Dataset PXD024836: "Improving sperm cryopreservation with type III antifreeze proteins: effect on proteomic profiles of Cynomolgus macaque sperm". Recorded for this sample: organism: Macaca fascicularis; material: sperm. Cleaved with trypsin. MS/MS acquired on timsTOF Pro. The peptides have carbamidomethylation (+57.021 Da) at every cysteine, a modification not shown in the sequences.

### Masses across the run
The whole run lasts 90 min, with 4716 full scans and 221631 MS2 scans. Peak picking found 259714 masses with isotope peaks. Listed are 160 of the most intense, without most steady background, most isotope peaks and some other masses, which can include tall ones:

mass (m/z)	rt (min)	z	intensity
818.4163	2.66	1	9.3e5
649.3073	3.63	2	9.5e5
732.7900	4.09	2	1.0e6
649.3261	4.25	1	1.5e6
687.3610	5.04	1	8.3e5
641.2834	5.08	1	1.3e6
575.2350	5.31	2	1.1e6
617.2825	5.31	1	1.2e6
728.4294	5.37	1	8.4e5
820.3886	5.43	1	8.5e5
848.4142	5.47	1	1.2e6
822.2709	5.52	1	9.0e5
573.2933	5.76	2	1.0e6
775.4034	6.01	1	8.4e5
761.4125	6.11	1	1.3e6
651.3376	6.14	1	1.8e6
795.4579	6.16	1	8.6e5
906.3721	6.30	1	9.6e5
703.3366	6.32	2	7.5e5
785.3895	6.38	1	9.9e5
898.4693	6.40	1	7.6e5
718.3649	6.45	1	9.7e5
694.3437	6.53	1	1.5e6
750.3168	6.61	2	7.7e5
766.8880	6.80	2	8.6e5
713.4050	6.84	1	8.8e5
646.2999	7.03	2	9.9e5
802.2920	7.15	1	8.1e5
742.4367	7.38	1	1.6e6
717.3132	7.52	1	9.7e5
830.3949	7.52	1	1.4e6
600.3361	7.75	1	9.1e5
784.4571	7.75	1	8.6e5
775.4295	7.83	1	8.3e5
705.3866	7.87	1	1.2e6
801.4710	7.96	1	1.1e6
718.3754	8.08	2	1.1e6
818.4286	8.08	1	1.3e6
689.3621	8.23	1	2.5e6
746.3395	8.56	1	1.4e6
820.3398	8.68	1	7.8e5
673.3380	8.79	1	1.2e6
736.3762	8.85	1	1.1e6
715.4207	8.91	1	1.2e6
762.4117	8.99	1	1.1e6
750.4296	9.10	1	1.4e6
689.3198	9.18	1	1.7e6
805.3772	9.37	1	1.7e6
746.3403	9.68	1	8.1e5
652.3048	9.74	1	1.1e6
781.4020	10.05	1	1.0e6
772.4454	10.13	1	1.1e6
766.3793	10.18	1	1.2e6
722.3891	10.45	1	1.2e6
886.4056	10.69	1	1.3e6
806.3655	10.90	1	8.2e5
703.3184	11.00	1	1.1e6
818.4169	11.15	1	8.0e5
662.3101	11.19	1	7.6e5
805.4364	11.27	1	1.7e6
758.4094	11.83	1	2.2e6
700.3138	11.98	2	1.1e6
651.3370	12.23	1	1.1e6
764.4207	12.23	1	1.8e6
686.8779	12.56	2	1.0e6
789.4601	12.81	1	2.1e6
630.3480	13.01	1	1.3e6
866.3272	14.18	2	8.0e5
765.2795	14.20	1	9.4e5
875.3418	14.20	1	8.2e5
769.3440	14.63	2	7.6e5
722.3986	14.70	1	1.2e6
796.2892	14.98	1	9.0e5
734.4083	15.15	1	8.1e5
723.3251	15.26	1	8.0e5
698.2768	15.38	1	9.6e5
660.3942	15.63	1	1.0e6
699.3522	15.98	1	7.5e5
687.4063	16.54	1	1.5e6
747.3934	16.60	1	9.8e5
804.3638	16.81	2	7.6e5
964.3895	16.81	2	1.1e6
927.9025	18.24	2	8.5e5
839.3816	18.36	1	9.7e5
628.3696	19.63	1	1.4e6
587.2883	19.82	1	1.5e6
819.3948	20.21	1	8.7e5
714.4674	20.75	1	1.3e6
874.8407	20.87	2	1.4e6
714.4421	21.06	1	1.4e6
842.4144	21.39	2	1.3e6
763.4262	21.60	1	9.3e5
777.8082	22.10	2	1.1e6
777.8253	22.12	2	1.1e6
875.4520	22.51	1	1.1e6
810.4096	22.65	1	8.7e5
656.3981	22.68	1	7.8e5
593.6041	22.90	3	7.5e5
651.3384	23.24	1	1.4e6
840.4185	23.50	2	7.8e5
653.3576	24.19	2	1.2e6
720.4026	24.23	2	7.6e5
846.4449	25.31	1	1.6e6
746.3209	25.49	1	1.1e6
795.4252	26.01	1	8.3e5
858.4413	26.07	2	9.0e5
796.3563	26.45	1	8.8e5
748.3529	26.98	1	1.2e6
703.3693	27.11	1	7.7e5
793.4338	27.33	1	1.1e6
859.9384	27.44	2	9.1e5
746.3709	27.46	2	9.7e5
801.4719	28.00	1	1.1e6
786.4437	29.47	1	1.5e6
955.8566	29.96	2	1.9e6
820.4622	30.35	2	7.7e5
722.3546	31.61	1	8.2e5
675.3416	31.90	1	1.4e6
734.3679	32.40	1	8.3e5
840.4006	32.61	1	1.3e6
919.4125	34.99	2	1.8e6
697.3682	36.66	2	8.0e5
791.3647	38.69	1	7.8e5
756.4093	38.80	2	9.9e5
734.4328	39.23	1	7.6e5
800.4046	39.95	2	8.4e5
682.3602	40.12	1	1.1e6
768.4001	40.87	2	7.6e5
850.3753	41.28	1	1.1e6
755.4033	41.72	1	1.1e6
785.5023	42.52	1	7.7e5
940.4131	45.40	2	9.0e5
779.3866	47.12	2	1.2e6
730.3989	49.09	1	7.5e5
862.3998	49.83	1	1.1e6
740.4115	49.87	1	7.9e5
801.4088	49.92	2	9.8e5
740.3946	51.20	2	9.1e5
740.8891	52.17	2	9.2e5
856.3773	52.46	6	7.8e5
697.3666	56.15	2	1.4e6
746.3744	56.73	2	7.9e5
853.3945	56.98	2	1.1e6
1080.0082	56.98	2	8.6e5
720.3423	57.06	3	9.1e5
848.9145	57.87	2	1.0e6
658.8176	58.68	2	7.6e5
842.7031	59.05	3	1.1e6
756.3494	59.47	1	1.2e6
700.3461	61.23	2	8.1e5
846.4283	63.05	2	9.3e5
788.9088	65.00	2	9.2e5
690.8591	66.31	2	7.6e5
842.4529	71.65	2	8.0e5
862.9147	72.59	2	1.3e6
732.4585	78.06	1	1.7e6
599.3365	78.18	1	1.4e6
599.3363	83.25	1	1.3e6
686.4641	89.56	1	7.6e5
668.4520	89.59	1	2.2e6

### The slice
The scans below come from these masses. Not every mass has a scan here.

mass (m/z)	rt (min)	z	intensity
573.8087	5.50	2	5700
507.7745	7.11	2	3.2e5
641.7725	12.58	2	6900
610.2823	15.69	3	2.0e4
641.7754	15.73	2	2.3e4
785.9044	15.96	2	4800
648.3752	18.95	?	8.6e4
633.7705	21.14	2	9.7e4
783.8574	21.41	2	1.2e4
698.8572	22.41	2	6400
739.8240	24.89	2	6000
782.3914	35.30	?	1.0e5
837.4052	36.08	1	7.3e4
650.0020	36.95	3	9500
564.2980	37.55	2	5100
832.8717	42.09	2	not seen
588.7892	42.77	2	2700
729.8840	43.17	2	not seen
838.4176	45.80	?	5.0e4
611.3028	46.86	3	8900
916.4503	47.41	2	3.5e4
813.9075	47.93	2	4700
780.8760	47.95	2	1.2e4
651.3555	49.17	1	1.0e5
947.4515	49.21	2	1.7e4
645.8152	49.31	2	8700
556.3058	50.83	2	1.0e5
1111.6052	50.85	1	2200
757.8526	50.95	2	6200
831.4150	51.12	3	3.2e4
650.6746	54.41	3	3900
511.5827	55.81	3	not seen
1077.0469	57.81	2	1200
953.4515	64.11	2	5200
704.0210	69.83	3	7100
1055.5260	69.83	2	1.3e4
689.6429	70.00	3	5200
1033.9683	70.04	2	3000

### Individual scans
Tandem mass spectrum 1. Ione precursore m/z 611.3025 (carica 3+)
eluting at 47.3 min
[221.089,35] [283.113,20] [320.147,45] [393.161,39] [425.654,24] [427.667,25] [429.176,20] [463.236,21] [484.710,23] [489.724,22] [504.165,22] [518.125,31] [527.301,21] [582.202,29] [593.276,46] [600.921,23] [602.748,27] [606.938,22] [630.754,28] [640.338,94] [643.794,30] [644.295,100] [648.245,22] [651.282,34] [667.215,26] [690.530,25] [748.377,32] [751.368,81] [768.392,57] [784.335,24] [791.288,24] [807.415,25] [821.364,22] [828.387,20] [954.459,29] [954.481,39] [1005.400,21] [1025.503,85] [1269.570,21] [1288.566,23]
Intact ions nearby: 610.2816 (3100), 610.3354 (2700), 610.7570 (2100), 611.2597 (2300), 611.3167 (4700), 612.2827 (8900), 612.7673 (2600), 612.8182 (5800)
Explained peaks: 221.09 b2 | 593.28 y9++ | 640.34 y5 | 643.79 y10++ | 748.38 y12-NH3++ | 751.37 y6-NH3 | 768.39 y6 | 807.42 b7 | 954.48 y7 | 1025.50 y8 | 1269.57 y10-NH3
Leading candidate: GYVLITCAWQNEIHK
Certainty: 99%

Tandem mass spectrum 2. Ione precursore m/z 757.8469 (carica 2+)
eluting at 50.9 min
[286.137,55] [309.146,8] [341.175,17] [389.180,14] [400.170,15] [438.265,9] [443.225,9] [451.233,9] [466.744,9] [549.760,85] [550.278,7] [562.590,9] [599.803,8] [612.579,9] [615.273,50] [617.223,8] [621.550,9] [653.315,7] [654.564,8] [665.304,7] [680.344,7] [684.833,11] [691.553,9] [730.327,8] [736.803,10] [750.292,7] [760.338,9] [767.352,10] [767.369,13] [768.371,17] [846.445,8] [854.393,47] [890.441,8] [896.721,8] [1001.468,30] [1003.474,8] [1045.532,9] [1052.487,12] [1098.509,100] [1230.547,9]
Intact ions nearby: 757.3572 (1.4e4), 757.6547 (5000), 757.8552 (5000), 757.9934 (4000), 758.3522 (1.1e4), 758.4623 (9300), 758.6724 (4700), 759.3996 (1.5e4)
Explained peaks: 286.14 b3 | 451.23 y3 | 549.76 y9++ | 615.27 y10++ | 653.32 y5 | 730.33 b7-H2O | 767.37 y6 | 854.39 y7 | 1001.47 y8 | 1098.51 y9
Leading candidate: GLDMPFSNTTEFR
Certainty: 99%

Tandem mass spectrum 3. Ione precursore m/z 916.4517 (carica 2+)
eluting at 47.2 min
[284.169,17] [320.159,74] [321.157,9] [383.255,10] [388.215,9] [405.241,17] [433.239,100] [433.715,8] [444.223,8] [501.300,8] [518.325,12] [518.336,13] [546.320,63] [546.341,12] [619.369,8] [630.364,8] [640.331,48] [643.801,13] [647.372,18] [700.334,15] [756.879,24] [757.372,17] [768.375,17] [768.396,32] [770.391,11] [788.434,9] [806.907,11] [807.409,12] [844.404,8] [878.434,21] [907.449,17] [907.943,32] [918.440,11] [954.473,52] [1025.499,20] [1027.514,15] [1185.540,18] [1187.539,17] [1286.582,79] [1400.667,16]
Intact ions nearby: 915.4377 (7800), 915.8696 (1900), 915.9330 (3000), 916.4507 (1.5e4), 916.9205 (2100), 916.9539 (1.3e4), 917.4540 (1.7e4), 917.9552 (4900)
Same neutral mass as scan 1, at another charge and at about the same time. The peaks in common include that scan's b7, y5, y6, y7, y8 and y10++.
Explained peaks: 284.17 y2 | 320.16 b3 | 433.24 b4 | 546.32 b5 | 640.33 y5 | 643.80 y10++ | 647.37 b6 | 700.33 y11++ | 756.88 y12++ | 768.40 y6 | 807.41 b7 | 878.43 b8 | 907.45 parent-H2O++ | 907.94 parent-NH3++ | 954.47 y7 | 1025.50 y8 | 1185.54 y9 | 1286.58 y10
Leading candidate: GYVLITCAWQNEIHK
Certainty: 99%

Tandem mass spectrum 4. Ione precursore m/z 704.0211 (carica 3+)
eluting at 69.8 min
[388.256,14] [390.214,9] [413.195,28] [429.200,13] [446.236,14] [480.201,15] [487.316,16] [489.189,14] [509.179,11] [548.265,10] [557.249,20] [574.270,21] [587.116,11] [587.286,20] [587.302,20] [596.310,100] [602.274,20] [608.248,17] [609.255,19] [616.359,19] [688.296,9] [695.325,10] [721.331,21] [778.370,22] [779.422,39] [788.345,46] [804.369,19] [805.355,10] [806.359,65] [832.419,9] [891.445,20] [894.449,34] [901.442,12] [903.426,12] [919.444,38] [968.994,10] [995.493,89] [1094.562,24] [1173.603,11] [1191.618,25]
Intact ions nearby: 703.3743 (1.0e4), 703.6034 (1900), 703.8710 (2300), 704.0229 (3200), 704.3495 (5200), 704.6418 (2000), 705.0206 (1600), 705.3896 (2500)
Explained peaks: 390.21 y6++ | 446.24 internal QLFG | 487.32 y4 | 489.19 b5 | 509.18 internal TDYE | 587.30 y10-H2O++ | 596.31 y10++ | 602.27 b6 | 616.36 y5 | 778.37 a8 | 779.42 y6 | 788.35 b8-H2O | 806.36 b8 | 891.45 a9 | 894.45 y7 | 919.44 b9 | 995.49 y8 | 1094.56 y9 | 1173.60 y10-H2O | 1191.62 y10
Leading candidate: SSGEQLFGLPVTDYEVLQK
Certainty: 99%

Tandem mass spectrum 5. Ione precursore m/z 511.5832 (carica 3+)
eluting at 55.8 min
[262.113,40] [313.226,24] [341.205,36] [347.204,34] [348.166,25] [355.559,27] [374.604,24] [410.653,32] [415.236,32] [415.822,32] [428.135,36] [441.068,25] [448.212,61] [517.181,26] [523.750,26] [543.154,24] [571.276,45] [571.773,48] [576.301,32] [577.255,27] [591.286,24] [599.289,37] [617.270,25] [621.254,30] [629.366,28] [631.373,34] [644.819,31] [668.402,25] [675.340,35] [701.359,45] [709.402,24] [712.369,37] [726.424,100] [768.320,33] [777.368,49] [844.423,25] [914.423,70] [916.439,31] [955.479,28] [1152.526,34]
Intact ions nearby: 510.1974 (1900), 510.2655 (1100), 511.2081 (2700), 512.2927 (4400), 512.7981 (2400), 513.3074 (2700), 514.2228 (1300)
Explained peaks: 448.21 y3 | 571.28 y9++ | 571.77 y9++ isotope | 577.26 y4 | 644.82 y10++ | 701.36 y11++ | 777.37 y6 | 914.42 y7
Leading candidate: MLFNIHSLEWDK
Certainty: 99%

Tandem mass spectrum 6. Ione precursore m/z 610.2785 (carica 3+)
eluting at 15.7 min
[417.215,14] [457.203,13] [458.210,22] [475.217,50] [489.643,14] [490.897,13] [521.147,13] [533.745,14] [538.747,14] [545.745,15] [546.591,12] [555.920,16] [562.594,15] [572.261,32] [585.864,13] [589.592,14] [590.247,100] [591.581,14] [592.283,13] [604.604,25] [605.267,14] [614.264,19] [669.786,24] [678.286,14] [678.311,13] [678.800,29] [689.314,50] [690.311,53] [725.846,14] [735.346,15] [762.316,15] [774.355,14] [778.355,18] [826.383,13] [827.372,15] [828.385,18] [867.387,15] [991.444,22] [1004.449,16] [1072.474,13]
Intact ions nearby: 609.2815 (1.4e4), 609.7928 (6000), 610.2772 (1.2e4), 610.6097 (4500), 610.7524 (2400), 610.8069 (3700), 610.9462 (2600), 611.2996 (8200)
Explained peaks: 417.22 y5 | 604.60 parent-NH3+++
Leading candidate: QGLFCDITLCFGGAGGR
Certainty: 55%
Competing matches: FVRGCRADWYGGNDR - 10%

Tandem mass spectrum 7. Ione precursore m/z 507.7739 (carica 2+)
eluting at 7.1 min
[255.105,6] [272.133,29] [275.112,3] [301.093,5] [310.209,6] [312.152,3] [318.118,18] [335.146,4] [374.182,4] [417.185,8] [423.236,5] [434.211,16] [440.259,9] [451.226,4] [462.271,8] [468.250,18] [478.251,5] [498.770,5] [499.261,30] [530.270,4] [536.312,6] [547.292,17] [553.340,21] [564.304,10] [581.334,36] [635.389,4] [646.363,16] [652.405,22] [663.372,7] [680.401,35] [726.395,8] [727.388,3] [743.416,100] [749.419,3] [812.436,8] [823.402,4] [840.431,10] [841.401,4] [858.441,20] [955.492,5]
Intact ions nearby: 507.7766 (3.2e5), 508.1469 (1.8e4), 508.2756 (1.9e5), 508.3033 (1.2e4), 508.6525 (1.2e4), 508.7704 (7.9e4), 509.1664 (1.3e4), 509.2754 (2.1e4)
Explained peaks: 255.11 b2-NH3 | 272.13 b2 | 310.21 internal PVL | 312.15 internal DPV | 318.12 y2-NH3 | 335.15 y2 | 417.19 y3-NH3 | 434.21 y3 | 440.26 a4 | 451.23 b4-NH3 | 468.25 b4 | 498.77 parent-H2O++ | 499.26 parent-NH3++ | 530.27 y4-NH3 | 547.29 y4 | 553.34 a5 | 564.30 b5-NH3 | 581.33 b5 | 646.36 y5 | 652.41 a6 | 663.37 b6-NH3 | 680.40 b6 | 726.40 y6-NH3 | 743.42 y6 | 812.44 a7 | 823.40 b7-NH3 | 840.43 b7 | 858.44 y7
Leading candidate: RDPVLVCR
Certainty: 99%

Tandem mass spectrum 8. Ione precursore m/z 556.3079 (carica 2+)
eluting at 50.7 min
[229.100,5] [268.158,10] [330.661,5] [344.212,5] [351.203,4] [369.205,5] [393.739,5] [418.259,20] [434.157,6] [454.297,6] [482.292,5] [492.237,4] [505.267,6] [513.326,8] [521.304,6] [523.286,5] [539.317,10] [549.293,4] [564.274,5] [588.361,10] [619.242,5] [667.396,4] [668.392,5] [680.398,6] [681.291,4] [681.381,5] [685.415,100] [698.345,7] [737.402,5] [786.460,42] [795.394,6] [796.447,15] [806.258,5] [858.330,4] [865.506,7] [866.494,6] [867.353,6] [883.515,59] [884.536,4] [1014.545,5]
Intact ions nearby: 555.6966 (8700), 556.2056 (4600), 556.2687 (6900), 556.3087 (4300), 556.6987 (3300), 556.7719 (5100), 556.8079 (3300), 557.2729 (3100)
Explained peaks: 229.10 b2 | 369.21 internal TPGL | 393.74 y8++ | 418.26 y4 | 482.29 internal PGLTL | 513.33 y5-H2O | 588.36 y6 | 667.40 y7-H2O | 668.39 y7-NH3 | 685.42 y7 | 786.46 y8 | 795.39 b8 | 865.51 y9-H2O | 866.49 y9-NH3 | 883.52 y9 | 1014.55 y10
Leading candidate: PMPTPGLTLGK
Certainty: 99%

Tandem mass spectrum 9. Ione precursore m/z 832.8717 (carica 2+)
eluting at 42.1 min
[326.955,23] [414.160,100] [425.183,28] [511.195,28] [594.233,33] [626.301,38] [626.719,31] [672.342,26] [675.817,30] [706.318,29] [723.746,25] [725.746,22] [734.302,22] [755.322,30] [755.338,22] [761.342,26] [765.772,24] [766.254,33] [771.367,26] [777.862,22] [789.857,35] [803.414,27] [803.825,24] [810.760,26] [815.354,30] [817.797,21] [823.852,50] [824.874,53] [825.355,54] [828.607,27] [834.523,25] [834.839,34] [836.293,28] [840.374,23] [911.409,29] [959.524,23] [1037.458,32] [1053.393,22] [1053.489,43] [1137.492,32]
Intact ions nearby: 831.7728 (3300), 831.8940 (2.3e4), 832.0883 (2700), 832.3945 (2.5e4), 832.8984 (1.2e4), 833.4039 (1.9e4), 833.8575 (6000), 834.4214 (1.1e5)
Explained peaks: 414.16 b5 | 626.30 y11++ | 840.37 y6 | 911.41 y7 | 1053.49 y9
Leading candidate: SPGGN[Deamidated]PTAAATWACFR
Certainty: 55%

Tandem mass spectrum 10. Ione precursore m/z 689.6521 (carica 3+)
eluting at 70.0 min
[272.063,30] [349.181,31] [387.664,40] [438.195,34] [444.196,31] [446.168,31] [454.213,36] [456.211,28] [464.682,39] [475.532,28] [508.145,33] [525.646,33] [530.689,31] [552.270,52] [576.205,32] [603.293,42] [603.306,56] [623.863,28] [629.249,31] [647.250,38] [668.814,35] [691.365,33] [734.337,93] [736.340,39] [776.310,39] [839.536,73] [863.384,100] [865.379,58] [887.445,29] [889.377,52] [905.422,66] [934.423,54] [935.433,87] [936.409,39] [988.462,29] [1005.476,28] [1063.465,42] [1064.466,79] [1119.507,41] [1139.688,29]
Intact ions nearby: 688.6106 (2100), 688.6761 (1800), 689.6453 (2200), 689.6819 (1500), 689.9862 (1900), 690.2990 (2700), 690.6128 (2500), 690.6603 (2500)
Explained peaks: 387.66 b6-H2O++ | 603.31 y7 | 734.34 y8 | 863.38 y9 | 905.42 b7 | 934.42 y10 | 1063.47 y11
Leading candidate: ECLMSK[Carbamyl]LVEAEMDGAAAAK
Certainty: 30%
Competing matches: [Carbamyl]-ECLMSKLVEAEMDGAAAAK - 5%

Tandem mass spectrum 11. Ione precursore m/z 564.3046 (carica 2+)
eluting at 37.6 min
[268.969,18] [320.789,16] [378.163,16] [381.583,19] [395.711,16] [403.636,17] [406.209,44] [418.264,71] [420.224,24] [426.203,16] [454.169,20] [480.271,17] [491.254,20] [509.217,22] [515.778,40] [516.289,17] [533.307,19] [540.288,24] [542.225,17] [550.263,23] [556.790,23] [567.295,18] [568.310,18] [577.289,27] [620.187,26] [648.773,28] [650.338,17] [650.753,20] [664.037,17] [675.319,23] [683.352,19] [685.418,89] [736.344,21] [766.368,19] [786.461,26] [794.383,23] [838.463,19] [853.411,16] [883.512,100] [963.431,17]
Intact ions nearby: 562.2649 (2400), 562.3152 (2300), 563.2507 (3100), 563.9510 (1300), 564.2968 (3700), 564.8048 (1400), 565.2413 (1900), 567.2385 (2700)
Compared with scan 8, this peptide measures about 15.99 Da heavier. Shared peaks include that scan's y4, y7, y8 and y9.
Explained peaks: 418.26 y4 | 515.78 y10++ | 685.42 y7 | 786.46 y8 | 883.51 y9
Leading candidate: PM[Oxidation]PTPGLTLGK
Certainty: 99%

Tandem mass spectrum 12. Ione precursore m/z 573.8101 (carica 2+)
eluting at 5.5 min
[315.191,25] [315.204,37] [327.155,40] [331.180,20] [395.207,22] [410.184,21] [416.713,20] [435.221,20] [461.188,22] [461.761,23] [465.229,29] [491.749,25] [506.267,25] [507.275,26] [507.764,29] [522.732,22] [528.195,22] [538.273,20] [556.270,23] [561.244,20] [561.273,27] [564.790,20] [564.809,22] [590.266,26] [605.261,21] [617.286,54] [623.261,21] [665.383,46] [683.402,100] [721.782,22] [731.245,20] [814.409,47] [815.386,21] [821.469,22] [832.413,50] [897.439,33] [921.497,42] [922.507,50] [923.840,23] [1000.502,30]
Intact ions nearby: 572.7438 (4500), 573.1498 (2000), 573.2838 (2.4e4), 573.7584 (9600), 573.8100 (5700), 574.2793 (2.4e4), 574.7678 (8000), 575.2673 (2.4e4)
Explained peaks: 315.20 y3 | 416.71 b8++ | 491.75 b10-H2O++ | 561.27 b5 | 564.81 parent-H2O++ | 665.38 y7-H2O | 683.40 y7 | 814.41 b8-H2O | 815.39 b8-NH3 | 832.41 b8 | 921.50 y9 | 1000.50 b10
Leading candidate: PQTHPVATPAK
Certainty: 98%

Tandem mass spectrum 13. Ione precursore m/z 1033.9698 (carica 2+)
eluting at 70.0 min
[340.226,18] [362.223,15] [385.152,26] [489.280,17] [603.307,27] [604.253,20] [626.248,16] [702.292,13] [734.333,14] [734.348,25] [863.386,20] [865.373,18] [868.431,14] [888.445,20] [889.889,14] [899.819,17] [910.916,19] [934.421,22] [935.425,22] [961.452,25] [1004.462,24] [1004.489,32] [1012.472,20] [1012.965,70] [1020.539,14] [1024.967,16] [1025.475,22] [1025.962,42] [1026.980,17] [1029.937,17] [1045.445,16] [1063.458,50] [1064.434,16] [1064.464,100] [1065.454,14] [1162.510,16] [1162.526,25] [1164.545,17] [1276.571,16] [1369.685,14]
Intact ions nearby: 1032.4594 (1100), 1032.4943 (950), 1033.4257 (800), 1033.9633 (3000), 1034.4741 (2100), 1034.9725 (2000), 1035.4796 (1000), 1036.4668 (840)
Explained peaks: 385.15 b3-H2O | 603.31 y7 | 734.35 y8 | 863.39 y9 | 889.89 b16++ | 934.42 y10 | 935.43 y10 isotope | 1004.49 b8 | 1024.97 parent-H2O++ | 1025.48 parent-NH3++ | 1045.45 y11-H2O | 1063.46 y11 | 1162.53 y12
Leading candidate: ECLMSK[Carbamyl]LVEAEMDGAAAAK
Certainty: 40%

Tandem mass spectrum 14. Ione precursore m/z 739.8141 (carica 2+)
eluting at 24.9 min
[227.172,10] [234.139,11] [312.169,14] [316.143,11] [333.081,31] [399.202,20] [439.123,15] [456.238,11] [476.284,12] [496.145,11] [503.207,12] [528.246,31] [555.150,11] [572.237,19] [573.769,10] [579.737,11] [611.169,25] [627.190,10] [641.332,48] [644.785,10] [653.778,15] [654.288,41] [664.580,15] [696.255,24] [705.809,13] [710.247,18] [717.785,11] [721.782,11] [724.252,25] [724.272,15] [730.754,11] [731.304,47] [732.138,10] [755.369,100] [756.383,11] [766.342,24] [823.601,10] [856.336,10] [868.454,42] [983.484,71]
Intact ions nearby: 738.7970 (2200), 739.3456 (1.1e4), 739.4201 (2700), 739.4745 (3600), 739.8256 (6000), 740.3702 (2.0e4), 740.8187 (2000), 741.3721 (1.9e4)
Explained peaks: 312.17 y2 | 333.08 b3 | 399.20 y3 | 439.12 internal DCY | 456.24 internal DINL | 496.15 b4 | 528.25 y4 | 573.77 y9++ | 611.17 b5 | 641.33 y5 | 644.79 y10-H2O++ | 653.78 y10++ | 696.26 a6 | 724.25 b6 | 731.30 parent-NH3++ | 755.37 y6 | 868.45 y7 | 983.48 y8
Leading candidate: GDCYDINLESHR
Certainty: 99%

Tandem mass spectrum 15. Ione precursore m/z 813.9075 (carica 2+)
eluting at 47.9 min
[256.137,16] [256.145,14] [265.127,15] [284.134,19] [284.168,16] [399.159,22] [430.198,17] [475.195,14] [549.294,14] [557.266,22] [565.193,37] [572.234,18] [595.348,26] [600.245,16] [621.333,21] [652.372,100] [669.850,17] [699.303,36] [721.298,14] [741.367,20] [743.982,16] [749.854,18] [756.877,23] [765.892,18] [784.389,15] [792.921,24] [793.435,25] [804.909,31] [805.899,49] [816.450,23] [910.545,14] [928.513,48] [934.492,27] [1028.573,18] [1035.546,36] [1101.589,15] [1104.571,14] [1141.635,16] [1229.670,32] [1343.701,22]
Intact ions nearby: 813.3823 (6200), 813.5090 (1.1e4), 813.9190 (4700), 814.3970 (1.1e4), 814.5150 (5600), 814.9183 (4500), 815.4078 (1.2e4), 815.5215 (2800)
Explained peaks: 256.15 a2 | 284.13 b2 | 399.16 b3 | 595.35 y5 | 600.25 b5 | 652.37 y6 | 699.30 b6 | 756.88 y13-NH3++ | 804.91 parent-H2O++ | 928.51 y8 | 1141.64 y10 | 1343.70 y12
Leading candidate: PWDSNVLYGPLHTK
Certainty: 99%

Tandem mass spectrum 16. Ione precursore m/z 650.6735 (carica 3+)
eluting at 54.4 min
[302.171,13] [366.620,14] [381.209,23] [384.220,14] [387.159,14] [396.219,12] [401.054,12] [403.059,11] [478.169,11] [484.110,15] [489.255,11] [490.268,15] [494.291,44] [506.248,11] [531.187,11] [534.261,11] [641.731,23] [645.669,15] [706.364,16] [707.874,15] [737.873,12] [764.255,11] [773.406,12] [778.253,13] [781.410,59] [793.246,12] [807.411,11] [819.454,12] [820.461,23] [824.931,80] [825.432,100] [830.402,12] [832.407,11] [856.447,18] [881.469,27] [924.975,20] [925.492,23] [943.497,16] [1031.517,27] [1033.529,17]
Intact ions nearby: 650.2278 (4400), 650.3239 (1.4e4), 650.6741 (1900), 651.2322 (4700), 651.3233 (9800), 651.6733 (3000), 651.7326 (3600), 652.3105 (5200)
Explained peaks: 302.17 b3 | 381.21 y3 | 494.29 y4 | 706.36 y6 | 707.87 y12++ | 781.41 y13++ | 819.45 y7 | 824.93 y14++ | 825.43 y14++ isotope | 881.47 y15++ | 924.98 y16++ | 1031.52 y9
Leading candidate: TSLSFLNRPDLPN[Deamidated]LAYK
Certainty: 98%

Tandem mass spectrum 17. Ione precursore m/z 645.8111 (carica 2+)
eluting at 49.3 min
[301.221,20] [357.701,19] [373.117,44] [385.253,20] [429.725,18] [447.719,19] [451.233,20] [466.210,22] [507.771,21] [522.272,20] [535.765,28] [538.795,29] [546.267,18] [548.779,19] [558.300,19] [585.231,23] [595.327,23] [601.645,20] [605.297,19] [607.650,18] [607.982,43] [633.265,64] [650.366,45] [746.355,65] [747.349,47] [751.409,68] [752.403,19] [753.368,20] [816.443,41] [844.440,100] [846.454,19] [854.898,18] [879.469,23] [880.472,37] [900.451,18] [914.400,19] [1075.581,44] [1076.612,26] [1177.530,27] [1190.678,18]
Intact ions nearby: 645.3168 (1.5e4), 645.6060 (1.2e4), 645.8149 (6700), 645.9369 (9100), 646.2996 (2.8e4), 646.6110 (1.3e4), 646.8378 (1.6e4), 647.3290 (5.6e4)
Explained peaks: 535.77 b9++ | 633.27 y5 | 844.44 b7 | 1177.53 y10
Leading candidate: LGFSRPWPEAM
Certainty: 45%

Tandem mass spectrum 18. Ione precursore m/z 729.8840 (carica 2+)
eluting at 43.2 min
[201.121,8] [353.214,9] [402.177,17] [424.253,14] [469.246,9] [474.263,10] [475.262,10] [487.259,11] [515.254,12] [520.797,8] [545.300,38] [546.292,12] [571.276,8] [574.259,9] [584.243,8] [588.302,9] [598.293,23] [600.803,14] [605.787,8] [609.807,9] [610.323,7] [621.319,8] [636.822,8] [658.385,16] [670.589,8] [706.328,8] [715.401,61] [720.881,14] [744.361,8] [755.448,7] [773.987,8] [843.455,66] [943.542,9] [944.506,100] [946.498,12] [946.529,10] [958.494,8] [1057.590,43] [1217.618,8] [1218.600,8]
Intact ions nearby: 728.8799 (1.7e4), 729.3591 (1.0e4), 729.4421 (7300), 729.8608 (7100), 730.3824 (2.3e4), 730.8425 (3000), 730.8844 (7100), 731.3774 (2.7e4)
Explained peaks: 402.18 b4 | 474.26 y4 | 515.25 b5 | 545.30 y5 | 598.29 b6-H2O | 600.80 y11-NH3++ | 658.39 y6 | 715.40 y7 | 720.88 parent-H2O++ | 744.36 b7 | 843.46 y8 | 944.51 y9 | 1057.59 y10 | 1217.62 y11
Leading candidate: LGACLTQGLAEVAR
Certainty: 99%

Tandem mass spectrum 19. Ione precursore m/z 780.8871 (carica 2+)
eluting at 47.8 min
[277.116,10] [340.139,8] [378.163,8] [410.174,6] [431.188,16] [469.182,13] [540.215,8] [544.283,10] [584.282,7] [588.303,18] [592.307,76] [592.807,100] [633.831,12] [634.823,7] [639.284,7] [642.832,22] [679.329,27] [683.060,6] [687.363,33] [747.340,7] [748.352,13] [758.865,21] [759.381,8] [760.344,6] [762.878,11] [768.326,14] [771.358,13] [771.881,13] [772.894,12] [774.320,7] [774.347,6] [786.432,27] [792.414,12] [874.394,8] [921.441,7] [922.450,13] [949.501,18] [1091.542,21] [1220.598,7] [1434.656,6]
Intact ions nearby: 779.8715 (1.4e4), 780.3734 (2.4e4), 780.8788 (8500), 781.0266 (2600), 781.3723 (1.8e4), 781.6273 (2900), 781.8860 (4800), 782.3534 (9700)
Explained peaks: 277.12 b2 | 378.16 b3 | 588.30 y5 | 592.31 y10++ | 592.81 y10++ isotope | 633.83 y11-H2O++ | 642.83 y11++ | 687.36 y6 | 771.88 parent-H2O++ | 786.43 y7 | 874.39 b7 | 949.50 y8
Leading candidate: FETPHYVVNVAER
Certainty: 99%

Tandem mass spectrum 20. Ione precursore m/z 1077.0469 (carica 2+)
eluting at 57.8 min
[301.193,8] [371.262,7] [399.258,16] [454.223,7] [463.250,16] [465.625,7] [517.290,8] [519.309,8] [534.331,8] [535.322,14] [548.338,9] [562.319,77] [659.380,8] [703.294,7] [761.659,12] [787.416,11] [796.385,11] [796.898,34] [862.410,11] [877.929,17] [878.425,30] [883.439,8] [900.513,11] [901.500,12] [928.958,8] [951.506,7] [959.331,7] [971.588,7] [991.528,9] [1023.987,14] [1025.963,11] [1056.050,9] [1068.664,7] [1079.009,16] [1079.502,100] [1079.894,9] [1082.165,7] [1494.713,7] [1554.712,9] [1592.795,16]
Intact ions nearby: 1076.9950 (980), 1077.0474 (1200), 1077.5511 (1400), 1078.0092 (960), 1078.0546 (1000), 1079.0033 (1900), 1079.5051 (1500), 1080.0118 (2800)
Explained peaks: 371.26 a4 | 399.26 b4 | 562.32 b5 | 659.38 b6 | 877.93 y15++ | 878.43 y15++ isotope | 900.51 b8
Leading candidate: SLVVYPQIDYQNEGISSLK
Certainty: 60%

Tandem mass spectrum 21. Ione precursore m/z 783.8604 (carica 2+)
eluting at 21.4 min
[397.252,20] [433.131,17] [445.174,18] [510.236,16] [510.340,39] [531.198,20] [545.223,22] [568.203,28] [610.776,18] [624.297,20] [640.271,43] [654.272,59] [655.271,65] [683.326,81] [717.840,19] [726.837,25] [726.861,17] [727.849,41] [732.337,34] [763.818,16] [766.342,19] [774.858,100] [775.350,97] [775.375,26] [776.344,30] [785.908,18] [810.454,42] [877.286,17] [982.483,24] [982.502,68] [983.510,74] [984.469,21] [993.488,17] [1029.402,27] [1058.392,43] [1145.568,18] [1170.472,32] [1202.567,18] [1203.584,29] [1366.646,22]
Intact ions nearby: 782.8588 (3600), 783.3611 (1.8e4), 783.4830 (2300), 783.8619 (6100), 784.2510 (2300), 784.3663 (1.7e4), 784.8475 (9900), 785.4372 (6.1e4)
Explained peaks: 397.25 y3 | 510.34 y4 | 568.20 b5-NH3 | 654.27 b11++ | 683.33 y11++ | 717.84 y12-H2O++ | 726.84 y12++ | 774.86 parent-H2O++ | 775.35 parent-NH3++ | 810.45 y6 | 982.50 y8 | 983.51 y8 isotope | 1145.57 y9 | 1170.47 b10 | 1202.57 y10
Leading candidate: NSYGYGDHYIHIK
Certainty: 99%

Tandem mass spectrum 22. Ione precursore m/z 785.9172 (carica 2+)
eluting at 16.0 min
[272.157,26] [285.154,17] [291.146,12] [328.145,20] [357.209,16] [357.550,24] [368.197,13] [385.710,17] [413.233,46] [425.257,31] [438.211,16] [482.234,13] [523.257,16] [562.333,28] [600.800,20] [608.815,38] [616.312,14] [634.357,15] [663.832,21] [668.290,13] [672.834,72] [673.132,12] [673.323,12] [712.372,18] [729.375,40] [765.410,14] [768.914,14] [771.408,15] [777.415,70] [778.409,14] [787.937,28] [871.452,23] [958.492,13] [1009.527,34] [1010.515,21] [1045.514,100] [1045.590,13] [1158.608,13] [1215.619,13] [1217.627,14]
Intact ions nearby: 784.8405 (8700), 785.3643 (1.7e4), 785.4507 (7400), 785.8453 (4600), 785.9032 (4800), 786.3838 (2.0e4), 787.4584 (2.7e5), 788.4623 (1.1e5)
Explained peaks: 413.23 b4 | 425.26 y3 | 523.26 y9++ | 663.83 y12-H2O++ | 672.83 y12++ | 729.38 y13++ | 777.42 parent-NH3++ | 871.45 y7 | 958.49 y8 | 1009.53 b10 | 1045.51 y9 | 1158.61 y10 | 1215.62 y11
Leading candidate: LLEGISSTHAHHLR
Certainty: 99%

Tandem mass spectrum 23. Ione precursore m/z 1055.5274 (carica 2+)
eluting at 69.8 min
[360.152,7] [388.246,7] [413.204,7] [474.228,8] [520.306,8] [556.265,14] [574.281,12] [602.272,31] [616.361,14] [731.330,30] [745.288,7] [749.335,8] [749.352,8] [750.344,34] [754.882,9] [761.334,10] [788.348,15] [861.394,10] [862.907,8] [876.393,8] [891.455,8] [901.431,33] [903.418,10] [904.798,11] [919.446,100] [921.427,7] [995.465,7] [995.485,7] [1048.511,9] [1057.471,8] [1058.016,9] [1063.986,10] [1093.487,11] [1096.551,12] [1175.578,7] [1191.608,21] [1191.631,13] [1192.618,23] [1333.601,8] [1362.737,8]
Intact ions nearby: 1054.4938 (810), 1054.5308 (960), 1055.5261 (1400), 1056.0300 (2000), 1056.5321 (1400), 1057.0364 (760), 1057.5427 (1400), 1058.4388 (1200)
The same neutral mass as scan 4, at another charge and at about the same time. Recurring here: that scan's b6, b9, y5, y8 and y10.
Explained peaks: 388.25 y3 | 574.28 a6 | 602.27 b6 | 616.36 y5 | 731.33 b7-H2O | 749.35 b7 | 788.35 b8-H2O | 891.46 a9 | 901.43 b9-H2O | 919.45 b9 | 995.49 y8 | 1191.63 y10
Leading candidate: SSGEQLFGLPVTDYEVLQK
Certainty: 90%

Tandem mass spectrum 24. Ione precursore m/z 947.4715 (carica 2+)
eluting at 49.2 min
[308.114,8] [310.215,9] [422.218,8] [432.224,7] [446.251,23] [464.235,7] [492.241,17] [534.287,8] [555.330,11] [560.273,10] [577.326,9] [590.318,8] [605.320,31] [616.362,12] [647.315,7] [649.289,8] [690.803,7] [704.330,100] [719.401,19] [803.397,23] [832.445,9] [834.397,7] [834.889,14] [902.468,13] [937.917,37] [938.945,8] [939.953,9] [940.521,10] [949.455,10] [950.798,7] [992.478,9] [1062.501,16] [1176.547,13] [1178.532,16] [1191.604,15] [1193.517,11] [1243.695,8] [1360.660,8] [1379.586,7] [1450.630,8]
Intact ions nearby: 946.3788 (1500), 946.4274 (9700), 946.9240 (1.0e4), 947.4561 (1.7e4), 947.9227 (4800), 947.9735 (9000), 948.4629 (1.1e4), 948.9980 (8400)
Explained peaks: 432.22 y4 | 534.29 b5 | 560.27 y5 | 577.33 a6 | 605.32 b6 | 647.32 y6 | 704.33 y7 | 803.40 y8 | 832.45 b8 | 834.40 y16++ | 902.47 y9 | 938.95 parent-NH3++ | 992.48 b9 | 1062.50 y10 | 1176.55 y11 | 1360.66 y13
Leading candidate: LISGYALNCVVGSQGMPK
Certainty: 99%

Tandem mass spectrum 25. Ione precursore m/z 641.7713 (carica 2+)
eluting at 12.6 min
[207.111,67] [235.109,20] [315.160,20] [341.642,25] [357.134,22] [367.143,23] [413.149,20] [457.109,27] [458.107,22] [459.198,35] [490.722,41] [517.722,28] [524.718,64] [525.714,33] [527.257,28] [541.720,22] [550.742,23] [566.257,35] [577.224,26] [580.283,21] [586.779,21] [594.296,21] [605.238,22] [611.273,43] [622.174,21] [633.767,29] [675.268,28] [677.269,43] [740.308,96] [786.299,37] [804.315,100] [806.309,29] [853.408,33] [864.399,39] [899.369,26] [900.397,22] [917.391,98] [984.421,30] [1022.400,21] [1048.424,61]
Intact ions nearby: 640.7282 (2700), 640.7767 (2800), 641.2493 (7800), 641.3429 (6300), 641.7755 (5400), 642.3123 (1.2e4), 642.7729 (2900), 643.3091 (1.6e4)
Explained peaks: 207.11 a2 | 459.20 y7++ | 524.72 y8++ | 611.27 y5-CH4SO | 675.27 y5 | 740.31 y6-CH4SO | 786.30 y6-H2O | 804.32 y6 | 917.39 y7 | 1048.42 y8
Leading candidate: SFMLEEHM[Oxidation]DK
Certainty: 90%

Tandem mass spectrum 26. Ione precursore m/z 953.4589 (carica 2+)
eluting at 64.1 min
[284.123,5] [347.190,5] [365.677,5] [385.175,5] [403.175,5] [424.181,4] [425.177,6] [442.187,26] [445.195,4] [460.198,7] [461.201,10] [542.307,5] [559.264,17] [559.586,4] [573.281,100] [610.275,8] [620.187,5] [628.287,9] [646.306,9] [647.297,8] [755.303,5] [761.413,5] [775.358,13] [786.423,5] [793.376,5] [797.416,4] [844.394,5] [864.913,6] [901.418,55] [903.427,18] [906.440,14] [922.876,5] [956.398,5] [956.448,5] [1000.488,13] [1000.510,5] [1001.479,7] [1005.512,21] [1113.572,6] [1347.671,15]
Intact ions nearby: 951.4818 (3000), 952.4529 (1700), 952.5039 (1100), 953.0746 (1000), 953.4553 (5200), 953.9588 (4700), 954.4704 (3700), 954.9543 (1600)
Explained peaks: 284.12 b3-H2O | 347.19 y3 | 385.18 b4-H2O | 403.18 b4 | 442.19 b5-H2O | 460.20 b5 | 559.26 b6 | 573.28 y5 | 628.29 b7-H2O | 646.31 b7 | 775.36 b8-H2O | 793.38 b8 | 844.39 y8 | 901.42 y9 | 906.44 b9 | 1000.49 y10 | 1005.51 b10 | 1113.57 y11 | 1347.67 y13
Leading candidate: [Acetyl]-ATSTGVSFLVGDGVPEAEK
Certainty: 99%

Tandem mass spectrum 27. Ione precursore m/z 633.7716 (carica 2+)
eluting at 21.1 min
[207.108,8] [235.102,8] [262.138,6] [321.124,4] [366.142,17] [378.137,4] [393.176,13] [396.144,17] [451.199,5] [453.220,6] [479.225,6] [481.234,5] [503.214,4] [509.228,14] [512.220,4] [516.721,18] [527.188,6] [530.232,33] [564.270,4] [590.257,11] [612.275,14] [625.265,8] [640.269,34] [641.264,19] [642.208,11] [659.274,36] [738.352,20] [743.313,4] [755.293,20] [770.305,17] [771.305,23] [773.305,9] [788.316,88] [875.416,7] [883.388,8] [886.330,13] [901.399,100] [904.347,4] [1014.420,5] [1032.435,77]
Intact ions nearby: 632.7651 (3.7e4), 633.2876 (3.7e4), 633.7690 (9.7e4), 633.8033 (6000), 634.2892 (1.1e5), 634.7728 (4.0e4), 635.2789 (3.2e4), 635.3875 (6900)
Relative to scan 25, this peptide measures about 16.00 Da lighter. Shifted by that mass, divided by the ion's charge: that scan's y5 to 659.27, y6 to 788.32, y7 to 901.40, y7++ to 451.20, y8 to 1032.44.
Explained peaks: 207.11 a2 | 235.10 b2 | 262.14 y2 | 366.14 b3 | 378.14 internal EEH-H2O | 393.18 y3 | 396.14 internal EEH | 451.20 y7++ | 479.23 b4 | 503.21 b8++ | 509.23 internal LEEH | 512.22 y4-H2O | 516.72 y8++ | 527.19 internal EEHM | 530.23 y4 | 590.26 y9++ | 625.27 parent-NH3++ | 641.26 y5-H2O | 659.27 y5 | 770.31 y6-H2O | 788.32 y6 | 883.39 y7-H2O | 901.40 y7 | 1014.42 y8-H2O | 1032.44 y8
Leading candidate: SFMLEEHMDK
Certainty: 99%

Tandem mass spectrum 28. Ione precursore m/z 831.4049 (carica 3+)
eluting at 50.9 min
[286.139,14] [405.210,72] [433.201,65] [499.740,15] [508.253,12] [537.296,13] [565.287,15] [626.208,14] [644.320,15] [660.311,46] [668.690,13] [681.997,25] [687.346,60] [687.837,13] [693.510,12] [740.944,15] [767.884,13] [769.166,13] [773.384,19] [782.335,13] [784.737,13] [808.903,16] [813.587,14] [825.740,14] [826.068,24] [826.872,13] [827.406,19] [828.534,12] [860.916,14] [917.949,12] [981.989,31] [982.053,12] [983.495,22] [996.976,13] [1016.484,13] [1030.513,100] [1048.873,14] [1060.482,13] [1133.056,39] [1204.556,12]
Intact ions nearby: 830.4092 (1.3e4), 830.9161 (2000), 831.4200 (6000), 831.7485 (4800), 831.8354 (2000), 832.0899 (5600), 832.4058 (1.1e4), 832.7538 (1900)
Explained peaks: 286.14 b3 | 405.21 a4 | 433.20 b4 | 499.74 y8-NH3++ | 508.25 y8++ | 660.31 y5 | 773.38 y6 | 825.74 parent-NH3+++ | 826.07 parent-NH3+++ isotope | 981.99 y17++ | 996.98 b18++ | 1030.51 y18++
Leading candidate: LDGFPPGRPSPENLNQICLPDR
Certainty: 90%

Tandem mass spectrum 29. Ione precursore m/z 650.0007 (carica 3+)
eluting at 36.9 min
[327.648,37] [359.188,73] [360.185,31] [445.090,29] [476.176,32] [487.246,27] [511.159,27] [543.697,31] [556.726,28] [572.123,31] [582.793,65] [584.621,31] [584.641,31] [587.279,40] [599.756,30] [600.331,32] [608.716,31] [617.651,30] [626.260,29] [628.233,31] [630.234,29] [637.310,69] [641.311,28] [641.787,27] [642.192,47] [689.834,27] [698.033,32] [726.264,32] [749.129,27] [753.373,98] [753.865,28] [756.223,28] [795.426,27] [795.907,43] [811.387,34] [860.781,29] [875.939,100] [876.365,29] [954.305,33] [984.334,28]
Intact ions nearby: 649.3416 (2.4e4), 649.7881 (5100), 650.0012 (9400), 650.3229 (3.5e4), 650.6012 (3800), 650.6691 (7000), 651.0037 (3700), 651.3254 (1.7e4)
Explained peaks: -
Leading candidate: unknown

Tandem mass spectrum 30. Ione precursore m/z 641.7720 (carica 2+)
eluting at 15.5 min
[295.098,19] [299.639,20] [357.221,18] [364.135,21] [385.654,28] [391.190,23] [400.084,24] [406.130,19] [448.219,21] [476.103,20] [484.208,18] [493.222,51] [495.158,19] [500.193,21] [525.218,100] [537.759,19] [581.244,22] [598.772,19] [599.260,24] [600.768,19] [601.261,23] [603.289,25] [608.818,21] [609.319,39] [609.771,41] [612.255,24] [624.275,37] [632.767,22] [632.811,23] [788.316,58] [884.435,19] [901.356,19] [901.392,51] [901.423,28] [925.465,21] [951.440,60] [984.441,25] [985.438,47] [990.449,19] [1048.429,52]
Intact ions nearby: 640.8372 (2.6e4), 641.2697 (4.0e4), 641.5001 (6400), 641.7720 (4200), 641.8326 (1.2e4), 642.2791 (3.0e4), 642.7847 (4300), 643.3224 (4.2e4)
Explained peaks: 364.14 b3-H2O | 385.65 y6-H2O++ | 624.28 b5 | 632.77 parent-H2O++ | 788.32 y6 | 901.42 y7 | 984.44 y8-CH4SO | 1048.43 y8
Leading candidate: SFM[Oxidation]LEEHMDK
Certainty: 90%

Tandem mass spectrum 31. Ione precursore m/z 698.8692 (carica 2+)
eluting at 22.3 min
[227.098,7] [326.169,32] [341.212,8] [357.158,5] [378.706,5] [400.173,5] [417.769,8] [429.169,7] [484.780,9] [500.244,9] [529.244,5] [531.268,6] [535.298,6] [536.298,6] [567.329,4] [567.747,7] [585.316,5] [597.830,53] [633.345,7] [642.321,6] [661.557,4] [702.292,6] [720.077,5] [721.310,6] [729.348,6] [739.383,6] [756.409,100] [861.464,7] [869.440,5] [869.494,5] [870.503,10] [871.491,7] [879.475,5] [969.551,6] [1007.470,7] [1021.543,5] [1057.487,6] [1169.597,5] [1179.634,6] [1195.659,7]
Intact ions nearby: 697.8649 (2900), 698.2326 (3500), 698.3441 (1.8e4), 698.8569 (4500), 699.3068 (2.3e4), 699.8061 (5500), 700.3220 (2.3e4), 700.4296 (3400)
Explained peaks: 227.10 internal PE | 326.17 internal PEV | 378.71 y6++ | 429.17 b4 | 484.78 y8++ | 531.27 y4 | 536.30 internal PEVLP | 597.83 y10++ | 633.35 y11++ | 642.32 y5-NH3 | 739.38 y6-NH3 | 756.41 y6 | 869.49 y7
Leading candidate: MAPEVLPKPQMR
Certainty: 99%

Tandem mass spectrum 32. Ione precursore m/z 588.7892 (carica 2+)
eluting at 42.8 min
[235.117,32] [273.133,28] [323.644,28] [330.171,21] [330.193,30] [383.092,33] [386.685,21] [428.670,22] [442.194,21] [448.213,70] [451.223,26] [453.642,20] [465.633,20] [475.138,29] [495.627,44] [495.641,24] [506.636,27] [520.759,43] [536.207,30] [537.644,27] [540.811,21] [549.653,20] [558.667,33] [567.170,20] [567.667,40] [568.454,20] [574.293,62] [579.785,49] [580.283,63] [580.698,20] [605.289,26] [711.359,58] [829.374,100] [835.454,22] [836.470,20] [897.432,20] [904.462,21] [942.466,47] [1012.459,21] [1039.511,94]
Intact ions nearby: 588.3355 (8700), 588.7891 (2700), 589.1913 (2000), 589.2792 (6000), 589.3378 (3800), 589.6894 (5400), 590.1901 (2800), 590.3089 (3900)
Explained peaks: 235.12 b2 | 330.19 b3-H2O | 448.21 y3 | 536.21 internal SFWD | 579.79 parent-H2O++ | 580.28 parent-NH3++ | 711.36 b6-H2O | 829.37 y6 | 897.43 b7-H2O | 942.47 y7 | 1012.46 b8-H2O | 1039.51 y8
Leading candidate: HPIFSFWDK
Certainty: 99%

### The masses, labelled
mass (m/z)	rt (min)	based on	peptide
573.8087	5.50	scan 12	PQTHPVATPAK
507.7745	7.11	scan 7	RDPVLVCR
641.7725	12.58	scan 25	SFMLEEHM[Oxidation]DK
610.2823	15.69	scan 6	QGLFCDITLCFGGAGGR (uncertain)
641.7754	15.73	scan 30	SFM[Oxidation]LEEHMDK
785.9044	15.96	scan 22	LLEGISSTHAHHLR
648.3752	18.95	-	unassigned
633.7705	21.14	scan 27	SFMLEEHMDK
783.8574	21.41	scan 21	NSYGYGDHYIHIK
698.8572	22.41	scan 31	MAPEVLPKPQMR
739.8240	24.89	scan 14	GDCYDINLESHR
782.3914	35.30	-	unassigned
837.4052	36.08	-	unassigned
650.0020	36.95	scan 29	unassigned
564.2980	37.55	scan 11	PM[Oxidation]PTPGLTLGK
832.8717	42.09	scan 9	SPGGN[Deamidated]PTAAATWACFR (uncertain)
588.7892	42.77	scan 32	HPIFSFWDK
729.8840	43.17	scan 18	LGACLTQGLAEVAR
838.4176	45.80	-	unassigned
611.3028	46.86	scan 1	GYVLITCAWQNEIHK
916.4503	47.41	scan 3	GYVLITCAWQNEIHK
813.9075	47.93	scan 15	PWDSNVLYGPLHTK
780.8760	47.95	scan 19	FETPHYVVNVAER
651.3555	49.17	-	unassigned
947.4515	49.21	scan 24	LISGYALNCVVGSQGMPK
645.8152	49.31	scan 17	LGFSRPWPEAM (only a guess)
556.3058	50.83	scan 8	PMPTPGLTLGK
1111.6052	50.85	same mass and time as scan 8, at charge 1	PMPTPGLTLGK
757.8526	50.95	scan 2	GLDMPFSNTTEFR
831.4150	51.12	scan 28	LDGFPPGRPSPENLNQICLPDR
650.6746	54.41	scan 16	TSLSFLNRPDLPN[Deamidated]LAYK
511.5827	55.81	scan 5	MLFNIHSLEWDK
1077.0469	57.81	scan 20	SLVVYPQIDYQNEGISSLK (uncertain)
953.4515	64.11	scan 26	[Acetyl]-ATSTGVSFLVGDGVPEAEK
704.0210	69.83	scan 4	SSGEQLFGLPVTDYEVLQK
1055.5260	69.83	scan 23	SSGEQLFGLPVTDYEVLQK
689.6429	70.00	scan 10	ECLMSK[Carbamyl]LVEAEMDGAAAAK (only a guess)
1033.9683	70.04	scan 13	ECLMSK[Carbamyl]LVEAEMDGAAAAK (only a guess)